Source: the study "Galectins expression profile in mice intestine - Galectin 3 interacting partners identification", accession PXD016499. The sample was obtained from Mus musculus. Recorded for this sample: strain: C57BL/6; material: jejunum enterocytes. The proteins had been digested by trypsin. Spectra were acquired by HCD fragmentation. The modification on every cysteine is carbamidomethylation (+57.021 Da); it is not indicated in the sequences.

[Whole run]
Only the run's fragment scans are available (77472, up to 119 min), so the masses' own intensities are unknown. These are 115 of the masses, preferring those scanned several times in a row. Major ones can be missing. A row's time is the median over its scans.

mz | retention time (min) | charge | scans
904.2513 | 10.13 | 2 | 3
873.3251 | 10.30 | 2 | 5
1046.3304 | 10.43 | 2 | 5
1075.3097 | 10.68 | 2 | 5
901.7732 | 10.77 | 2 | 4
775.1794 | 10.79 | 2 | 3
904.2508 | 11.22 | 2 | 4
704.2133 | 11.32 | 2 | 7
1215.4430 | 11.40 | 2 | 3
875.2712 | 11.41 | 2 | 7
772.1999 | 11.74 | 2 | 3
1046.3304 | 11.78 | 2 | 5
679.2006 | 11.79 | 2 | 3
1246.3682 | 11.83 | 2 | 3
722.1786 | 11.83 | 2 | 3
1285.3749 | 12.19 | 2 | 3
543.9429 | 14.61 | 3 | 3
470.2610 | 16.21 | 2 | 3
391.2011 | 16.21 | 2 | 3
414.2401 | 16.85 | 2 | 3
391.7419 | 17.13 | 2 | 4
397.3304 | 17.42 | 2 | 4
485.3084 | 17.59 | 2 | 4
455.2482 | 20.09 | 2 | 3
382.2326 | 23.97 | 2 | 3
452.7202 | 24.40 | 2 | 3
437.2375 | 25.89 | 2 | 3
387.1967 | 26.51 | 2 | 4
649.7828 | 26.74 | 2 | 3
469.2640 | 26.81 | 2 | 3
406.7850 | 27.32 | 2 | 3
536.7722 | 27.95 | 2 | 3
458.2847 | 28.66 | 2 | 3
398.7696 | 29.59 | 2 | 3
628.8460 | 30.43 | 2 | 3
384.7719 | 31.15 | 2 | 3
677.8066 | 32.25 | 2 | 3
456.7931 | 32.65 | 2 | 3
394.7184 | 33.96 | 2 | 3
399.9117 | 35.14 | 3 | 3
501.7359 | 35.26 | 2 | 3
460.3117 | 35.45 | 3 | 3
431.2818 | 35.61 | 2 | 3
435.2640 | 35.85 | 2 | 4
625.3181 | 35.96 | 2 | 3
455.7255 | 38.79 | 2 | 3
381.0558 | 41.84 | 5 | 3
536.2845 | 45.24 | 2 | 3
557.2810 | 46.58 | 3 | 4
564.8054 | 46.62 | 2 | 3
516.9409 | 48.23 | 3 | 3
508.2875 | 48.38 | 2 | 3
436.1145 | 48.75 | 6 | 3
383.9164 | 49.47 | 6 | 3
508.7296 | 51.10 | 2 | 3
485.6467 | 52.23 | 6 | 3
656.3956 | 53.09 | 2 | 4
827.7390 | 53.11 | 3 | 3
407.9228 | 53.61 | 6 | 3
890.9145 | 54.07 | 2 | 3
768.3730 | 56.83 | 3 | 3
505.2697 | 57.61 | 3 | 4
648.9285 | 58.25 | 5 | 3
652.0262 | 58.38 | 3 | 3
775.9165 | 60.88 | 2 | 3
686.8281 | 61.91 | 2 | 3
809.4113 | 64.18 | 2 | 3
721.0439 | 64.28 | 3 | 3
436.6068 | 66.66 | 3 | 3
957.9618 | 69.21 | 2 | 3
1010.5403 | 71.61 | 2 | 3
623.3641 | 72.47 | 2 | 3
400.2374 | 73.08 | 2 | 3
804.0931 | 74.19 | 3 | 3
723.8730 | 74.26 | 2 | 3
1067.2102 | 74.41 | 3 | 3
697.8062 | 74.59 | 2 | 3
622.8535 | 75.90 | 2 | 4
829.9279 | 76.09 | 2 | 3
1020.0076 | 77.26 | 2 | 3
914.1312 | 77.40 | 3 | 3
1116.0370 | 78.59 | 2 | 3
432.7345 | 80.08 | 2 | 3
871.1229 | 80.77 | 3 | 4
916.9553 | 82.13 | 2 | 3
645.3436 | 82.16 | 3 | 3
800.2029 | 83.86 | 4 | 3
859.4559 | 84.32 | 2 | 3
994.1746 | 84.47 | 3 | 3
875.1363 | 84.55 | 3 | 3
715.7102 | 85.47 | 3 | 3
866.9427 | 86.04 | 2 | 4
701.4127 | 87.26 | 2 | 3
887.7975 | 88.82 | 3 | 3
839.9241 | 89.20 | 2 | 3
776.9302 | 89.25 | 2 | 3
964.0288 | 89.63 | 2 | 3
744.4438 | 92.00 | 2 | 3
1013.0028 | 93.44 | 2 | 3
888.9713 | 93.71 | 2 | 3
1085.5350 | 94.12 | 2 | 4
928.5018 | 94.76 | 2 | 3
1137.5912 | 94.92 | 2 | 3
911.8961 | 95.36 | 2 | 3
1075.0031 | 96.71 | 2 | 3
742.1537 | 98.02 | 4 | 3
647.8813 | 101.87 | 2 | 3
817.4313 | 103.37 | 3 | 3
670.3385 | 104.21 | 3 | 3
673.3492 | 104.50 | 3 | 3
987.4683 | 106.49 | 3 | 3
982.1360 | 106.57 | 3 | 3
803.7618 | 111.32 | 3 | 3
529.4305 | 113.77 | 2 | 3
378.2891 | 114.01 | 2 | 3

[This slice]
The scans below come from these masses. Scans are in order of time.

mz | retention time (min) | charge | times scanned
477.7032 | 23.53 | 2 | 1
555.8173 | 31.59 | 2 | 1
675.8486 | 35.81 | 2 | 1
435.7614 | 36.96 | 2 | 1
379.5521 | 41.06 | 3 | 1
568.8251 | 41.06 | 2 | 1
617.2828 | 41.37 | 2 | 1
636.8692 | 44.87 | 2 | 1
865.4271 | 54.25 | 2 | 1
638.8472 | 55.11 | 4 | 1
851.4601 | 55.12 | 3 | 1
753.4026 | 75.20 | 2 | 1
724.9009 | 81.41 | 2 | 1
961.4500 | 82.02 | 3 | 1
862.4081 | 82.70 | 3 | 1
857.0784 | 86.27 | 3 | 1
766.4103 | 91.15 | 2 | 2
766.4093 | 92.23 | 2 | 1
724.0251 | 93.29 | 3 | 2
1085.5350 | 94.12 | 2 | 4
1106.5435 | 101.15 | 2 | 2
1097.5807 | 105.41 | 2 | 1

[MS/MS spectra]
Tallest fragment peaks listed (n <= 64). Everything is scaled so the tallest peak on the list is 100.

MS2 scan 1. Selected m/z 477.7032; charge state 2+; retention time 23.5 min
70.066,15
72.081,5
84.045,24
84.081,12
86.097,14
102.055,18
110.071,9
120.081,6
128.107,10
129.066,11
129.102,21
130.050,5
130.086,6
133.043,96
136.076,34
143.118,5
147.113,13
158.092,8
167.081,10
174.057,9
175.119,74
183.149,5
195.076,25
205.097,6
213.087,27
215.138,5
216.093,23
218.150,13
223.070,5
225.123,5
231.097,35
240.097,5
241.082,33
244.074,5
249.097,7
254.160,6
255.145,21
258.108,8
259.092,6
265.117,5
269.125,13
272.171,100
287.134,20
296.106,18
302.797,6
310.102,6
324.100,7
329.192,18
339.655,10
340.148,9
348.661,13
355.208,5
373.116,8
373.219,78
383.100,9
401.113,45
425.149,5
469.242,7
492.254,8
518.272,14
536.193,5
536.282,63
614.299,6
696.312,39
Proposed sequence: EECYTPR (confidence 0.99)
Identified fragments:
70.066: imm(P)
84.045: imm(E-H2O)
102.055: a1
133.043: imm(C(cam))
136.076: imm(Y)
158.092: y1-NH3
175.119: y1
231.097: a2
241.082: b2-H2O
254.160: y2-H2O
255.145: y2-NH3
259.092: b2
265.117: YT internal
272.171: y2
296.106: CY-CO internal
324.100: CY internal
339.655: y5-H2O^2+
340.148: y5-NH3^2+
348.661: y5^2+
355.208: y3-H2O
373.219: y3
401.113: b3-H2O
425.149: CYT internal
518.272: y4-H2O
536.282: y4
696.312: y5

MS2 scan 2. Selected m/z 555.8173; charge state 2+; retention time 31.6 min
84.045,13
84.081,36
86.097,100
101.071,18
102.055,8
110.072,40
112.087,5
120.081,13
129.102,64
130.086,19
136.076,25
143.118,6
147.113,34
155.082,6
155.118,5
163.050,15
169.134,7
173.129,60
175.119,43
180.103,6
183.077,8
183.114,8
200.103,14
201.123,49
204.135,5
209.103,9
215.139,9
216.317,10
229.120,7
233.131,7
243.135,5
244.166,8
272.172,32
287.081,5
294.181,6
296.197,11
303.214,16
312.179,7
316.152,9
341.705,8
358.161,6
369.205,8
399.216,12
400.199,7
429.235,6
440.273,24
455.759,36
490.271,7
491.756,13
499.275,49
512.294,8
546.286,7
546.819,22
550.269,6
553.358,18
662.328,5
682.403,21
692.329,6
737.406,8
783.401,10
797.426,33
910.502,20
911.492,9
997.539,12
Proposed sequence: LSLDELHRK (confidence 0.99)
Identified fragments:
84.045: imm(E-H2O)
84.081: imm(K-NH3)
86.097: imm(L/I)
102.055: imm(E)
110.072: imm(H)
112.087: imm(R-NH3)
129.102: y1-H2O
130.086: y1-NH3
147.113: y1
173.129: a2
183.114: b2-H2O
201.123: b2
215.139: EL-CO internal
229.120: LD internal
243.135: EL internal
296.197: b3-H2O
303.214: y2
316.152: SLD internal
341.705: y5^2+
358.161: LDE internal
399.216: y6^2+
429.235: b4
440.273: y3
455.759: y7^2+
490.271: y8-H2O^2+
499.275: y8^2+
553.358: y4
682.403: y5
797.426: y6
997.539: y8

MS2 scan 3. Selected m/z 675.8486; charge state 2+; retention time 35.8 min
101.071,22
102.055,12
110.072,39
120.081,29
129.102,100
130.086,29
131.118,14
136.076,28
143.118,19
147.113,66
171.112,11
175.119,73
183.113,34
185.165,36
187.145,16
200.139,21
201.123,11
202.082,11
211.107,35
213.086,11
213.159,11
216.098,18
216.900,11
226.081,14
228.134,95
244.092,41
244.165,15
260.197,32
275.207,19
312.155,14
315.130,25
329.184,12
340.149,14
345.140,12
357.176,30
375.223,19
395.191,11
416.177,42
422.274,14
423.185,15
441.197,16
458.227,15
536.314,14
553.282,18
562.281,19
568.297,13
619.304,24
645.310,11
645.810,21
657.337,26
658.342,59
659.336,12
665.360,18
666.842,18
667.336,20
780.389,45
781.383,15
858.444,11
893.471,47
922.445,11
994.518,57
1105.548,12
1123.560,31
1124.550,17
Proposed sequence: LNETLDENFKK (confidence 0.99)
Identified fragments:
102.055: imm(E)
120.081: imm(F)
129.102: y1-H2O
130.086: y1-NH3
147.113: y1
200.139: a2
211.107: b2-NH3
216.098: NE-CO internal
226.081: NE-H2O internal
228.134: b2
244.092: NE internal
275.207: y2
329.184: a3
340.149: b3-NH3
345.140: NET internal
357.176: b3
422.274: y3
441.197: b4-NH3
458.227: b4
536.314: y4
553.282: y9-H2O^2+
562.281: y9^2+
619.304: y10^2+
665.360: y5
666.842: precursor-H2O^2+
667.336: precursor-NH3^2+
780.389: y6
893.471: y7
994.518: y8
1105.548: y9-H2O
1123.560: y9

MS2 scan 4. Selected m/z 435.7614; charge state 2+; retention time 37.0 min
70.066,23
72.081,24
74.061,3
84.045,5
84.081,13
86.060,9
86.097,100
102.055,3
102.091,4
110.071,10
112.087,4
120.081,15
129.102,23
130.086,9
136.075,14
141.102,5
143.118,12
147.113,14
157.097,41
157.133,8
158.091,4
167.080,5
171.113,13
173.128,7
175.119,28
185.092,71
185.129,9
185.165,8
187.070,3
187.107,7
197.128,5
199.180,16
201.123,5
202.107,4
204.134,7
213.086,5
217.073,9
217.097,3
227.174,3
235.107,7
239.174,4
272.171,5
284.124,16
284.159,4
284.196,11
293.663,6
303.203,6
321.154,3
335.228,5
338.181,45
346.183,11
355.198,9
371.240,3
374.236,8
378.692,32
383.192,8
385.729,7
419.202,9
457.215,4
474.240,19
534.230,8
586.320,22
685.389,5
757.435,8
Proposed sequence: IGLIQGNR (confidence 0.80); else something unlisted (confidence 0.20)
Identified fragments:
84.045: imm(Q-NH3)
86.097: imm(L/I)
112.087: imm(R-NH3)
143.118: a2
158.091: y1-NH3
171.113: b2
175.119: y1
284.196: b3
346.183: y3
457.215: y4-NH3
474.240: y4
757.435: y7

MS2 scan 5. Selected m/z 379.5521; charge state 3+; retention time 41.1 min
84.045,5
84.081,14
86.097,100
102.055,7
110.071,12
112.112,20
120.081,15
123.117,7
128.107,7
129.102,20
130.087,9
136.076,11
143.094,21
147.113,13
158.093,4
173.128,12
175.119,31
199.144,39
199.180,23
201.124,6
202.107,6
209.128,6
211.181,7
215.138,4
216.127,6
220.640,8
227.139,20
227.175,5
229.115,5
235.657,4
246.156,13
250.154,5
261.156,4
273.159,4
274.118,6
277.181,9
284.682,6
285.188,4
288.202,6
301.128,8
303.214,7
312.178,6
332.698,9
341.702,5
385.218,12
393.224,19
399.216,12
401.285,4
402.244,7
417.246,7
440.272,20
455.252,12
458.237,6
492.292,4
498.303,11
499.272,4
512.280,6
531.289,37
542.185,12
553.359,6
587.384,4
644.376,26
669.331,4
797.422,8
Relative to scan 2, the neutral mass is about 26.01 Da heavier. Shared peaks include scan 2's y1, y2, y3, y4, y5^2+, y6, y6^2+ and y8^2+. Shifted by that mass: that scan's b2 to 227.139, b4 to 455.252.
Proposed sequence: [Delta:H(2)C(2)]-LSLDELHRK (confidence 0.85); else something unlisted (confidence 0.15)
Identified fragments:
84.045: imm(E-H2O)
84.081: imm(K-NH3)
86.097: imm(L/I)
102.055: imm(E)
110.071: imm(H)
112.112: a1
129.102: y1-H2O
130.087: y1-NH3
147.113: y1
173.128: SL-CO internal
199.144: a2
201.124: SL internal
209.128: b2-H2O
220.640: y3^2+
227.139: b2
277.181: y4^2+
303.214: y2
332.698: y5-H2O^2+
341.702: y5^2+
399.216: y6^2+
440.272: y3
455.252: b4
499.272: y8^2+
553.359: y4
797.422: y6

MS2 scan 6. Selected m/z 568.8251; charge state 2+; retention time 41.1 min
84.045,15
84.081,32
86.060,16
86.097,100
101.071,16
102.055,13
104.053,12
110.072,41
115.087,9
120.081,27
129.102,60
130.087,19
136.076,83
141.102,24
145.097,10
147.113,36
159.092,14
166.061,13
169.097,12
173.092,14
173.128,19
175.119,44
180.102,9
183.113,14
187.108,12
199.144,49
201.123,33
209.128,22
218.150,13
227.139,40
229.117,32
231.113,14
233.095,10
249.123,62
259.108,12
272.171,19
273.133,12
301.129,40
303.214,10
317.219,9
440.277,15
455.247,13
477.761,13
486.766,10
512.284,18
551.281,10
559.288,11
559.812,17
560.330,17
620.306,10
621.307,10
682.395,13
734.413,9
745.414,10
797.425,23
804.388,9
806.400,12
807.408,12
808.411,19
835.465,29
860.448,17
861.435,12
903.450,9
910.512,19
The same neutral mass as scan 5, at another charge and at about the same time. The peaks in common include that scan's b2, b4, y1, y2, y3 and y6.
Proposed sequence: [Delta:H(2)C(2)]-LSLDELHRK (confidence 0.60); else something unlisted (confidence 0.40)
Identified fragments:
84.045: imm(E-H2O)
84.081: imm(K-NH3)
86.097: imm(L/I)
102.055: imm(E)
110.072: imm(H)
129.102: y1-H2O
130.087: y1-NH3
147.113: y1
199.144: a2
209.128: b2-H2O
227.139: b2
303.214: y2
440.277: y3
455.247: b4
486.766: b8-H2O^2+
559.812: precursor-H2O^2+
682.395: y5
797.425: y6
910.512: y7

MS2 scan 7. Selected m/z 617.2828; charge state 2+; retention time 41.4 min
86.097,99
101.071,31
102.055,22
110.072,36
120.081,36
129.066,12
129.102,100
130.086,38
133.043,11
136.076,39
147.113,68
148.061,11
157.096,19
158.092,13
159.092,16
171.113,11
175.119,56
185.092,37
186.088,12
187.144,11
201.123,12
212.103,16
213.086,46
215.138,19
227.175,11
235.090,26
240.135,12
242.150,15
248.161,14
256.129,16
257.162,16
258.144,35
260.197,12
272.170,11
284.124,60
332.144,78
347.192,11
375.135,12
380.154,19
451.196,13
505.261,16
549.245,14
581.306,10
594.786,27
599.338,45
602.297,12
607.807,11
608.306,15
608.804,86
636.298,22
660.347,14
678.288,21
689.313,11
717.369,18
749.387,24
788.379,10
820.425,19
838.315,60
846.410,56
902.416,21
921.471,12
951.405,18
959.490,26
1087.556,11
Proposed sequence: WKDCVVNPSE (confidence 0.90)
Identified fragments:
102.055: imm(E)
133.043: imm(C(cam))
148.061: y1
159.092: imm(W)
235.090: y2
332.144: y3
689.313: b5
788.379: b6
902.416: b7
Likely also present: QGGATALMSAAEK/2 at m/z 617.81, with y1 147.113, b2 186.088, y3 347.192, y5 505.261, y6 636.298, y7 749.387, y8 820.425, y9 921.471

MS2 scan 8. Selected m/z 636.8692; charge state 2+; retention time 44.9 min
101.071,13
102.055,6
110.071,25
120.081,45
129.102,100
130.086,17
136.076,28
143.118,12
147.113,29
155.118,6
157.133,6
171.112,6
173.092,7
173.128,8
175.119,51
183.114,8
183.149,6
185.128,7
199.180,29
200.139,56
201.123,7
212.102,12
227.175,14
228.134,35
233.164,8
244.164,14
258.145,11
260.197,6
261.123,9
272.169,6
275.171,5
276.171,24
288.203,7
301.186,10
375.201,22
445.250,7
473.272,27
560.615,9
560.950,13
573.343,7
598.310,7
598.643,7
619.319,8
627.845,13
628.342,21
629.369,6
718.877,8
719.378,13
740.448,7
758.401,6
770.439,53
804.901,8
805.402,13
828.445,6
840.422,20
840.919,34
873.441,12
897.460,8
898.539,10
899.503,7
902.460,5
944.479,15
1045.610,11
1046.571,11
Proposed sequence: NLFKPSLPTQK (confidence 0.99)
Identified fragments:
101.071: imm(Q)
120.081: imm(F)
129.102: y1-H2O
130.086: y1-NH3
147.113: y1
200.139: a2
228.134: b2
258.145: y2-NH3
275.171: y2
375.201: b3
473.272: y4
770.439: y7
898.539: y8
1045.610: y9

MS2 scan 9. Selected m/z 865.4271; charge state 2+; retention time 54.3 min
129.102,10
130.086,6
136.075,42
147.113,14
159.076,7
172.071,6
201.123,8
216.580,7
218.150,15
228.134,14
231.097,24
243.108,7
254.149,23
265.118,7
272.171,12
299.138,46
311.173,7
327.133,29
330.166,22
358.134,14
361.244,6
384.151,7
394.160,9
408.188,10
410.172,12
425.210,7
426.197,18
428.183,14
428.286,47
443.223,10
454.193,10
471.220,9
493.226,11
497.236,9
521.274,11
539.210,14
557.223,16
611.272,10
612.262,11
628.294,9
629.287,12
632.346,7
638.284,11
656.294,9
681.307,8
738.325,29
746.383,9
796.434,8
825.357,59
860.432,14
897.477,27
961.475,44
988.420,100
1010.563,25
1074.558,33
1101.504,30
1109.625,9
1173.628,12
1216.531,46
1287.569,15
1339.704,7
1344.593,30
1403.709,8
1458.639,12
Proposed sequence: YYTEVITNNGM[Oxidation]PLAK (confidence 0.99)
Identified fragments:
129.102: y1-H2O
130.086: y1-NH3
136.075: imm(Y)
147.113: y1
201.123: y2-NH3
218.150: y2
299.138: a2
327.133: b2
330.166: TEV internal
394.160: YTE internal
410.172: b3-H2O
428.183: b3
428.286: y4
493.226: YTEV internal
539.210: b4-H2O
557.223: b4
628.294: a5
632.346: y6
638.284: b5-H2O
656.294: b5
746.383: y7
796.434: y8-CH4SO
860.432: y8
897.477: y9-CH4SO
961.475: y9
1010.563: y10-CH4SO
1074.558: y10
1109.625: y11-CH4SO
1173.628: y11
1403.709: y13
Likely also present: ASLNGADIYSGCCTLK/2 at m/z 865.40, with b2 159.076, y3 361.244, b5 443.223, y4 521.274, b7 629.287, y5 681.307, y6 738.325, y7 825.357, y8 988.420, y9 1101.504, y10 1216.531, y11 1287.569, y12 1344.593, y13 1458.639

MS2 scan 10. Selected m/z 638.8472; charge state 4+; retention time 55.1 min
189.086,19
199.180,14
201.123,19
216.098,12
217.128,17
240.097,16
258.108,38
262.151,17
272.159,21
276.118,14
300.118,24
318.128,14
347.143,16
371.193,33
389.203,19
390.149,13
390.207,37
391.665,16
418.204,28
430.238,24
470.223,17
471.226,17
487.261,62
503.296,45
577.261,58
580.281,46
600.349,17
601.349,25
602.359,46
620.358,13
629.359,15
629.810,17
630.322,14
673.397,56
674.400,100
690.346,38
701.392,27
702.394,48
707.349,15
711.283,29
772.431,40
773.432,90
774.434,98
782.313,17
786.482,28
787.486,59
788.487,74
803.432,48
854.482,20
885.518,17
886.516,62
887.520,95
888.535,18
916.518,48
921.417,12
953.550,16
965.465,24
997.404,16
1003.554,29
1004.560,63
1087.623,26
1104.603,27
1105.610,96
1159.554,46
Proposed sequence: RLVGQGATAVLLDVPDSEGEAQAKK (confidence 0.60); else something unlisted (confidence 0.40)
Identified fragments:
580.281: y11^2+
629.810: y12^2+
854.482: b9
953.550: b10
1159.554: y11
Likely also present: AVTSEIAVLQSR/2 at m/z 637.36, with y2 262.151, b3 272.159, y3 390.207, y5 602.359, y6 673.397, y7 786.482

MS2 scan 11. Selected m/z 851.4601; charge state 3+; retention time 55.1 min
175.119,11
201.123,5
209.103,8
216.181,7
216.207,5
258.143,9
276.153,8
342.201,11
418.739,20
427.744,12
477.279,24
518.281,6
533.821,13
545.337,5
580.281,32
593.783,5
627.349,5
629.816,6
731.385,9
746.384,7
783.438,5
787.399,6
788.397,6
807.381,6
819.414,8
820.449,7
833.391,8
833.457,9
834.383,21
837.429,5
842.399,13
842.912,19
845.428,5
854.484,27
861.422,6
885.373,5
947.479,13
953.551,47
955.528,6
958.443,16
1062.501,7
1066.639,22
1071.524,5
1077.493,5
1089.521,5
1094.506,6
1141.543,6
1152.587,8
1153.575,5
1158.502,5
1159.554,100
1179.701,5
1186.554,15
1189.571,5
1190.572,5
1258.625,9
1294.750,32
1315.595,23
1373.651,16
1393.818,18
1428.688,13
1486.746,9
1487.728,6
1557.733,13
Proposed sequence: RLVGQGATAVLLDVPDSEGEAQAKK (confidence 0.90)
Identified fragments:
342.201: LLD internal
418.739: b9-H2O^2+
427.744: b9^2+
477.279: b10^2+
533.821: b11^2+
545.337: y5
580.281: y11^2+
629.816: y12^2+
783.438: b8
854.484: b9
947.479: y9
953.551: b10
1062.501: y10
1066.639: b11
1141.543: y11-H2O
1159.554: y11
1258.625: y12
1294.750: b13
1373.651: y13
1393.818: b14
1486.746: y14

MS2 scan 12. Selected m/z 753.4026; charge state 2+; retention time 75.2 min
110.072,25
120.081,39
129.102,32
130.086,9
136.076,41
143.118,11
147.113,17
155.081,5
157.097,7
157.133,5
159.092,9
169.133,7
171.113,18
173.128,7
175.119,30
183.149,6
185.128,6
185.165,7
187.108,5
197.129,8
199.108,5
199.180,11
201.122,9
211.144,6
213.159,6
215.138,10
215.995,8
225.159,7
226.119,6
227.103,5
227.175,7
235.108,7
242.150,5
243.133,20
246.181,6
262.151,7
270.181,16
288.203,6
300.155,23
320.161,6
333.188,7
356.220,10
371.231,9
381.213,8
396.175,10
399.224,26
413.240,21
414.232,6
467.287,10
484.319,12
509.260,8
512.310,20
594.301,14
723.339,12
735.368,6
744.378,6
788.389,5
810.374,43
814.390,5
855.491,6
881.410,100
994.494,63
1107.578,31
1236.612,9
Proposed sequence: VGLELIASENFASR (confidence 0.99)
Identified fragments:
120.081: imm(F)
129.102: a2
143.118: GL-CO internal
157.097: b2
157.133: IA-CO internal
171.113: GL internal
175.119: y1
185.128: IA internal
199.180: LI-CO internal
215.138: LE-CO internal
227.175: LI internal
243.133: LE internal
262.151: y2
270.181: b3
300.155: GLE internal
333.188: y3
356.220: LEL internal
371.231: a4
381.213: b4-H2O
399.224: b4
413.240: GLEL internal
512.310: b5
594.301: y5
723.339: y6
810.374: y7
881.410: y8
994.494: y9
1107.578: y10
1236.612: y11

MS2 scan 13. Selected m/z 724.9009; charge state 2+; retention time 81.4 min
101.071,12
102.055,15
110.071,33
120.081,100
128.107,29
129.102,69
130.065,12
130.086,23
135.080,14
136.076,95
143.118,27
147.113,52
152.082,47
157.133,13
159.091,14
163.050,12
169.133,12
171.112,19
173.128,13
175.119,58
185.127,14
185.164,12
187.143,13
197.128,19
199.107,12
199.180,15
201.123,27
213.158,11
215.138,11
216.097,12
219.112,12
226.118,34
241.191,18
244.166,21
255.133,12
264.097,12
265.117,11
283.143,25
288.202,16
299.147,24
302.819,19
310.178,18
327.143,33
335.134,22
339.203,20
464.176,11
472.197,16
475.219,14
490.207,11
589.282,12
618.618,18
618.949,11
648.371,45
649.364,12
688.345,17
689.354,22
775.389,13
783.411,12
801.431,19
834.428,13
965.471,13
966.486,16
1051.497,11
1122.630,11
Proposed sequence: [Acetyl]-HFYVVIPQIYK (confidence 0.55); else something unlisted (confidence 0.45)
Identified fragments:
101.071: imm(Q)
110.071: imm(H)
120.081: imm(F)
129.102: y1-H2O
130.086: y1-NH3
136.076: imm(Y)
147.113: y1
152.082: a1
299.147: a2
310.178: y2
327.143: b2
339.203: IPQ internal
472.197: b3-H2O
490.207: b3
589.282: b4
648.371: y5
688.345: b5
783.411: b6-H2O
801.431: b6

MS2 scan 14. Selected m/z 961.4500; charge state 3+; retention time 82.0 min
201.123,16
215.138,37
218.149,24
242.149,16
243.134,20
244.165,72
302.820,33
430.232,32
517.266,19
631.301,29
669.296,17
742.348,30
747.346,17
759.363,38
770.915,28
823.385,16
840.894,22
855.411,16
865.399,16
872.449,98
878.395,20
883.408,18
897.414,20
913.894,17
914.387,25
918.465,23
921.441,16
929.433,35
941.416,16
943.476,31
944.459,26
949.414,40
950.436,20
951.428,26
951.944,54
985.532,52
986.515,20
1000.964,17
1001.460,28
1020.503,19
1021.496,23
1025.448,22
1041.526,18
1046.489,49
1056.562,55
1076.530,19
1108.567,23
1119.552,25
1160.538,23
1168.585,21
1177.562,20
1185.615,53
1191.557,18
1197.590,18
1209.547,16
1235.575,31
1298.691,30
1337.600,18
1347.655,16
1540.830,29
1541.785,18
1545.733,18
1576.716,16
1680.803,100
Proposed sequence: ELEKDMHYYQSCLEAILQNSPDAK (confidence 0.99)
Identified fragments:
201.123: y2-NH3
215.138: a2
218.149: y2
242.149: LQ internal
243.134: b2
430.232: y4
517.266: y5
631.301: y6
669.296: b10^2+
742.348: y7-NH3
759.363: y7
855.411: y8-NH3
865.399: b7-H2O
872.449: y8
883.408: b7
913.894: b14^2+
914.387: b14^2+ isotope
949.414: b15^2+
985.532: y9
1056.562: y10
1168.585: y11-NH3
1185.615: y11
1209.547: b9
1298.691: y12
1337.600: b10
1545.733: y14

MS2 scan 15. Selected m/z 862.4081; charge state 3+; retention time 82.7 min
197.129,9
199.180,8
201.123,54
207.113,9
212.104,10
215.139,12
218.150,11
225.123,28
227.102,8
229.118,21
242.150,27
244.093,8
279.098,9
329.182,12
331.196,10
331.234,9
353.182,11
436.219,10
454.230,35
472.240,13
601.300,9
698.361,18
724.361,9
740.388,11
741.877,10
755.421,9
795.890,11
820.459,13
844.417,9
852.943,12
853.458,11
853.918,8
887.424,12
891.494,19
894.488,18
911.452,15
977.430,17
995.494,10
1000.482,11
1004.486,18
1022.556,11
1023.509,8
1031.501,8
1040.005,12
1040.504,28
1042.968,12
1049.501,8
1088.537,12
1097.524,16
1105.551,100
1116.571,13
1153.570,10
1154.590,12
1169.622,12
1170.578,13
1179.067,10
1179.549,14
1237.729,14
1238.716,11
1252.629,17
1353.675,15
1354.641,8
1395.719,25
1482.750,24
Proposed sequence: DLYDAGEGRW[Oxidation]GTDELAFNEVLAK (confidence 0.35); else something unlisted (confidence 0.65)
Identified fragments:
201.123: a2
218.150: y2
229.118: b2
244.093: DAG internal
331.234: y3
795.890: y14-H2O^2+
820.459: y7
891.494: y8
911.452: y16^2+
977.430: b9
995.494: y18-H2O^2+
1004.486: y18^2+
1031.501: y19-NH3^2+
1040.005: y19^2+
1040.504: y19^2+ isotope
1097.524: y20^2+
1179.067: y21^2+

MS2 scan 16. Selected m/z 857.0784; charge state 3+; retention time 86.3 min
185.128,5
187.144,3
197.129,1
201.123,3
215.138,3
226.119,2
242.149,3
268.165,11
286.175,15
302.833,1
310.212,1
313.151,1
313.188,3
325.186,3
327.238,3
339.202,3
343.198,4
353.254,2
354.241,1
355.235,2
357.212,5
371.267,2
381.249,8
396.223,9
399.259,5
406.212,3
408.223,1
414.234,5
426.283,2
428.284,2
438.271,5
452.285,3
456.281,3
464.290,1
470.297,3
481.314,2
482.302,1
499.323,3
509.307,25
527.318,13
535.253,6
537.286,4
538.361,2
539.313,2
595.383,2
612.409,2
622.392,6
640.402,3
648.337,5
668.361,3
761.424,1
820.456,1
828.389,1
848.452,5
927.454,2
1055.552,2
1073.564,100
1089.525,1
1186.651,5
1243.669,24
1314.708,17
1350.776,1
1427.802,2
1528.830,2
Proposed sequence: DLYDAGEGRWGTDELAFNEVLAK (confidence 0.60); else something unlisted (confidence 0.40)
Identified fragments:
201.123: a2
820.456: y7
1089.525: y20^2+
Likely also present: AITIAGIPQSIIECVK/2 at m/z 856.99, with b2 185.128, b3 286.175, b4 399.259, y3 406.212, b5 470.297, b6 527.318, y4 535.253, b7 640.402, y5 648.337, y6 761.424, y7 848.452, y9 1073.564, y10 1186.651, y11 1243.669, y12 1314.708, y13 1427.802

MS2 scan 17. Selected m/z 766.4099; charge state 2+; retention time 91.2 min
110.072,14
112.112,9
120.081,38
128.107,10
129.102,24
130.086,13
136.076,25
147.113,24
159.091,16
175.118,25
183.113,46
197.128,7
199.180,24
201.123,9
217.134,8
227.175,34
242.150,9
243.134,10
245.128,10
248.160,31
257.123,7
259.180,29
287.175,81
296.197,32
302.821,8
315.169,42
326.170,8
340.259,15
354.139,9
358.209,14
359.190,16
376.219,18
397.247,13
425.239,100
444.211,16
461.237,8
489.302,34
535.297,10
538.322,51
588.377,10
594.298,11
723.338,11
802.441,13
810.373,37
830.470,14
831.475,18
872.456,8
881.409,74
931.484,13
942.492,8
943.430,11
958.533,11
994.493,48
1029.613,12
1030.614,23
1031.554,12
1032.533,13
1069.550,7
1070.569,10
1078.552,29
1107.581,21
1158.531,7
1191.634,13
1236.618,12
Compared with scan 12, this peptide measures about 26.01 Da heavier. Shared peaks include that scan's y1, y5, y6, y7, y8, y9, y10 and y11. Shifted by that mass: that scan's b2 to 183.113, b3 to 296.197, b4 to 425.239, b5 to 538.322.
Proposed sequence: [Delta:H(2)C(2)]-VGLELIASENFASR (confidence 0.90)
Identified fragments:
120.081: imm(F)
175.118: y1
183.113: b2
296.197: b3
397.247: a4
425.239: b4
538.322: b5
594.298: y5
723.338: y6
810.373: y7
881.409: y8
994.493: y9
1107.581: y10
1236.618: y11

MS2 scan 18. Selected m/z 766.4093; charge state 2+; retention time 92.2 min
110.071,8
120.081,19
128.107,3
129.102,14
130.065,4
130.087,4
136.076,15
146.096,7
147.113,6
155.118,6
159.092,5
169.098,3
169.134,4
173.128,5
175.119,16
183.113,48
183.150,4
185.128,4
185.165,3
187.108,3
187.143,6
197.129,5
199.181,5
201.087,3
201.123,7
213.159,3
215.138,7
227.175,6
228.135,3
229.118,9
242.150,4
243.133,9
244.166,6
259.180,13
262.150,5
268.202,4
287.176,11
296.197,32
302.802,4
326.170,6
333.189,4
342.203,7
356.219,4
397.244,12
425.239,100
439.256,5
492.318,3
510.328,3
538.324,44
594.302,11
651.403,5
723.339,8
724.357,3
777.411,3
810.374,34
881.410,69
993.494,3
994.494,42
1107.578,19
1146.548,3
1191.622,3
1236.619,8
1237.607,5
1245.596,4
The same precursor as scan 17. The peaks in common include scan 17's y1, y5, y6, y7, y8, y9, y10 and y11.
Proposed sequence: [Delta:H(2)C(2)]-VGLELIASENFASR (confidence 0.90)
Identified fragments:
120.081: imm(F)
155.118: a2
175.119: y1
183.113: b2
185.128: IA internal
199.181: LI-CO internal
215.138: LE-CO internal
227.175: LI internal
243.133: LE internal
262.150: y2
268.202: a3
296.197: b3
333.189: y3
356.219: LEL internal
397.244: a4
425.239: b4
510.328: a5
538.324: b5
594.302: y5
651.403: b6
723.339: y6
810.374: y7
881.410: y8
994.494: y9
1107.578: y10
1236.619: y11

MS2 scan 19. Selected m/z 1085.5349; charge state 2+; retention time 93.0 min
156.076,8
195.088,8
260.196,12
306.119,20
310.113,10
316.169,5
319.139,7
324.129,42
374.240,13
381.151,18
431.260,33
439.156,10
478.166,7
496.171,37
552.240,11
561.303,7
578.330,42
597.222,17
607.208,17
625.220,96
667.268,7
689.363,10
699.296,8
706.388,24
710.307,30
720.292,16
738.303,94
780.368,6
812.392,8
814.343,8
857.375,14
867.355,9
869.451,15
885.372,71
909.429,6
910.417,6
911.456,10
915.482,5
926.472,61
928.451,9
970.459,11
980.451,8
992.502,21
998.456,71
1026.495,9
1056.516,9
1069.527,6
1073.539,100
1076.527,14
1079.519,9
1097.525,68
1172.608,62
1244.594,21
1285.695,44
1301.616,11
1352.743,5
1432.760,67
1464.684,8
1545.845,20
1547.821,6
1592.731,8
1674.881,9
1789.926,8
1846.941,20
Proposed sequence: ADHGDEIFLVFGYQFGNIK (confidence 0.99)
Identified fragments:
195.088: HG internal
260.196: y2
306.119: b3-H2O
310.113: DHG internal
319.139: FGN internal
324.129: b3
374.240: y3
381.151: b4
431.260: y4
439.156: HGDE internal
478.166: b5-H2O
561.303: y5-NH3
578.330: y5
597.222: a6
607.208: b6-H2O
625.220: b6
689.363: y6-NH3
706.388: y6
710.307: a7
720.292: b7-H2O
738.303: b7
857.375: a8
867.355: b8-H2O
869.451: y7
885.372: b8
926.472: y8
970.459: a9
980.451: b9-H2O
992.502: y17^2+
998.456: b9
1056.516: y9-NH3
1069.527: a10
1073.539: y9
1076.527: precursor-H2O^2+
1079.519: b10-H2O
1097.525: b10
1172.608: y10
1244.594: b11
1285.695: y11
1301.616: b12
1432.760: y12
1464.684: b13
1545.845: y13
1592.731: b14
1674.881: y14
1789.926: y15
1846.941: y16

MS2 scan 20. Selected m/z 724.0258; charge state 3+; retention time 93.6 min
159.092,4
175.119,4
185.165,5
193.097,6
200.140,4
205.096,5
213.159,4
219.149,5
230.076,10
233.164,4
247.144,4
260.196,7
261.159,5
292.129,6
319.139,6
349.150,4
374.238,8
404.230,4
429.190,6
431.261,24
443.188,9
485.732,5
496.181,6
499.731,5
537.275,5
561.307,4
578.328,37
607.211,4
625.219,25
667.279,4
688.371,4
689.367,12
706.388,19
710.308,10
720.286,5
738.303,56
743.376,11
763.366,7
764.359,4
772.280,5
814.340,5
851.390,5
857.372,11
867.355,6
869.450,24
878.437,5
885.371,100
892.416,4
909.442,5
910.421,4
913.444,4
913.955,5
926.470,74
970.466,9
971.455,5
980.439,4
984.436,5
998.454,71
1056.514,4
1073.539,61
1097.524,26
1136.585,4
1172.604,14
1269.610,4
Same neutral mass as scan 19, at another charge. Shared peaks include that scan's y3, y4, y5, y6, y7, y8, y9 and y10.
Proposed sequence: ADHGDEIFLVFGYQFGNIK (confidence 0.99)
Identified fragments:
185.165: LV-CO internal
205.096: FG internal
213.159: LV internal
219.149: VF-CO internal
233.164: IF-CO internal
247.144: VF internal
260.196: y2
261.159: IF internal
292.129: YQ internal
319.139: FGN internal
349.150: GYQ internal
374.238: y3
431.261: y4
443.188: b8^2+
496.181: b5
499.731: b9^2+
537.275: y9^2+
561.307: y5-NH3
578.328: y5
607.211: b6-H2O
625.219: b6
689.367: y6-NH3
706.388: y6
710.308: a7
720.286: b7-H2O
738.303: b7
857.372: a8
867.355: b8-H2O
869.450: y7
885.371: b8
909.442: y8-NH3
926.470: y8
970.466: a9
980.439: b9-H2O
998.454: b9
1056.514: y9-NH3
1073.539: y9
1097.524: b10
1172.604: y10

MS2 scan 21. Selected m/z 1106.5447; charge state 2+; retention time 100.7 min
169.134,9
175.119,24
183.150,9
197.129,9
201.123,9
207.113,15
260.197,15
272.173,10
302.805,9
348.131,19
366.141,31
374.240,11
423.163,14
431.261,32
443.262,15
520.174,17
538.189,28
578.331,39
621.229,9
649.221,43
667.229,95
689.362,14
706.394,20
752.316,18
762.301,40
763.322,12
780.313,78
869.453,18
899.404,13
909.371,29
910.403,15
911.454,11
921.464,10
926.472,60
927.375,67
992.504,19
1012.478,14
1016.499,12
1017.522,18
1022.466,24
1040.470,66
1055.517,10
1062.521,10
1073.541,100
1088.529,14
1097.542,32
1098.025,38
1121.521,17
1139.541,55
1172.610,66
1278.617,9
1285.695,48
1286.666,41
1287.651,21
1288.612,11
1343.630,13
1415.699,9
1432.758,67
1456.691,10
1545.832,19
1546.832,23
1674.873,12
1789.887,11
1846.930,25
Compared with scan 20, the neutral mass is about 42.02 Da heavier. The peaks in common include scan 20's y3, y4, y5, y6, y7, y8, y9 and y10. Moved by the same mass: scan 20's b5 to 538.189, b6 to 667.229, b7 to 780.313, b8 to 927.375, b9 to 1040.470.
Proposed sequence: [Acetyl]-ADHGDEIFLVFGYQFGNIK (confidence 0.90)
Identified fragments:
260.197: y2
348.131: b3-H2O
366.141: b3
374.240: y3
423.163: b4
431.261: y4
520.174: b5-H2O
538.189: b5
578.331: y5
649.221: b6-H2O
667.229: b6
689.362: y6-NH3
706.394: y6
752.316: a7
762.301: b7-H2O
780.313: b7
869.453: y7
909.371: b8-H2O
926.472: y8
927.375: b8
992.504: y17^2+
1012.478: a9
1022.466: b9-H2O
1040.470: b9
1073.541: y9
1097.542: precursor-H2O^2+
1098.025: precursor-NH3^2+
1121.521: b10-H2O
1139.541: b10
1172.610: y10
1285.695: y11
1343.630: b12
1432.758: y12
1545.832: y13
1546.832: y13 isotope
1674.873: y14
1846.930: y16

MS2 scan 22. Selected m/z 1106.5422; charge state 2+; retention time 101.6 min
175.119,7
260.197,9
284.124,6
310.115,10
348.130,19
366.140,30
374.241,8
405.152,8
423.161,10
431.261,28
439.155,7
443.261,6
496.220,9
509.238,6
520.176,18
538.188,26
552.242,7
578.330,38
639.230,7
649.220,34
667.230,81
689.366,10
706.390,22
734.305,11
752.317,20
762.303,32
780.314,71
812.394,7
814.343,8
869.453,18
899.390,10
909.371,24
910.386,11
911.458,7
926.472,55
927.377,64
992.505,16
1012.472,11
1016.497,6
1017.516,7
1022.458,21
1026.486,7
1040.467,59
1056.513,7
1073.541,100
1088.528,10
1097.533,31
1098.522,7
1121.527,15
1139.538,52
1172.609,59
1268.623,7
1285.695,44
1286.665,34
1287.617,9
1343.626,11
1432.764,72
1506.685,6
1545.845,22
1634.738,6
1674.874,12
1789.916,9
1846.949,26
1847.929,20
Same precursor as scan 21. The peaks in common include that scan's y9, y10, y11, y12, y13, y14, y16 and y17^2+.
Proposed sequence: [Acetyl]-ADHGDEIFLVFGYQFGNIK (confidence 0.90)
Identified fragments:
260.197: y2
310.115: DHG internal
348.130: b3-H2O
366.140: b3
374.241: y3
405.152: b4-H2O
423.161: b4
431.261: y4
439.155: HGDE internal
496.220: FGYQ internal
520.176: b5-H2O
538.188: b5
578.330: y5
649.220: b6-H2O
667.230: b6
689.366: y6-NH3
706.390: y6
752.317: a7
762.303: b7-H2O
780.314: b7
869.453: y7
899.390: a8
909.371: b8-H2O
926.472: y8
927.377: b8
992.505: y17^2+
1012.472: a9
1022.458: b9-H2O
1040.467: b9
1056.513: y9-NH3
1073.541: y9
1097.533: precursor-H2O^2+
1121.527: b10-H2O
1139.538: b10
1172.609: y10
1285.695: y11
1343.626: b12
1432.764: y12
1506.685: b13
1545.845: y13
1634.738: b14
1674.874: y14
1789.916: y15
1846.949: y16

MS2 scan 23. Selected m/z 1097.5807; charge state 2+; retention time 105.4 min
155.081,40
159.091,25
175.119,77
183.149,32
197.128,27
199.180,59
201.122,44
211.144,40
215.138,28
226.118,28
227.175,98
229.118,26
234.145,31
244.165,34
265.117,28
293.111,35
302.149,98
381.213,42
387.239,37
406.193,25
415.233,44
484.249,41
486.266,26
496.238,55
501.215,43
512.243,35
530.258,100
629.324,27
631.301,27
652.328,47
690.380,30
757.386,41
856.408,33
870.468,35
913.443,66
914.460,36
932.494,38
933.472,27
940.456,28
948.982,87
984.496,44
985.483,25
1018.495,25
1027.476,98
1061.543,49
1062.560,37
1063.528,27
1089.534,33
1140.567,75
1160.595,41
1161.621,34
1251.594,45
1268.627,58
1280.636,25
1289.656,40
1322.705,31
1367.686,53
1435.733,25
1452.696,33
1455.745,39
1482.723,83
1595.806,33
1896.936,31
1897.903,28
Proposed sequence: ILAPGFIDVQINGGFGVDFSK (confidence 0.99)
Identified fragments:
199.180: a2
226.118: APG internal
227.175: b2
234.145: y2
302.149: PGF internal
381.213: y3
415.233: PGFI internal
496.238: y4
530.258: PGFID internal
629.324: PGFIDV internal
652.328: y6
913.443: y9
940.456: y18-NH3^2+
948.982: y18^2+
984.496: y19^2+
1027.476: y10
1140.567: y11
1251.594: y12-NH3
1268.627: y12
1367.686: y13
1482.723: y14
1595.806: y15
1896.936: y18

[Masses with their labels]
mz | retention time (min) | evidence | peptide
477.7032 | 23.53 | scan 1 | EECYTPR
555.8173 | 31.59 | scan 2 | LSLDELHRK
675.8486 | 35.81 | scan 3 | LNETLDENFKK
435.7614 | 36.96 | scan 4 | IGLIQGNR (uncertain)
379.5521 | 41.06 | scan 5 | [Delta:H(2)C(2)]-LSLDELHRK
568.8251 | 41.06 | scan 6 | [Delta:H(2)C(2)]-LSLDELHRK (uncertain)
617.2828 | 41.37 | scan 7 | WKDCVVNPSE
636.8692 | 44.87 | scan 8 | NLFKPSLPTQK
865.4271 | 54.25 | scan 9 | YYTEVITNNGM[Oxidation]PLAK
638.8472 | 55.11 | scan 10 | RLVGQGATAVLLDVPDSEGEAQAKK (uncertain)
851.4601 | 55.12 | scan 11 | RLVGQGATAVLLDVPDSEGEAQAKK
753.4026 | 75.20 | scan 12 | VGLELIASENFASR
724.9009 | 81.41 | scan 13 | [Acetyl]-HFYVVIPQIYK (uncertain)
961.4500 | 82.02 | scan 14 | ELEKDMHYYQSCLEAILQNSPDAK
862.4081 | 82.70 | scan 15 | DLYDAGEGRW[Oxidation]GTDELAFNEVLAK (only a guess)
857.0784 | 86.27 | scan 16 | DLYDAGEGRWGTDELAFNEVLAK (uncertain)
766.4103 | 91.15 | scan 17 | [Delta:H(2)C(2)]-VGLELIASENFASR
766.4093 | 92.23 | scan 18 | [Delta:H(2)C(2)]-VGLELIASENFASR
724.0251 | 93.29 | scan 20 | ADHGDEIFLVFGYQFGNIK
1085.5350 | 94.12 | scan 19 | ADHGDEIFLVFGYQFGNIK
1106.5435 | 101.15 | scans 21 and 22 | [Acetyl]-ADHGDEIFLVFGYQFGNIK
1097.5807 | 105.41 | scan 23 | ILAPGFIDVQINGGFGVDFSK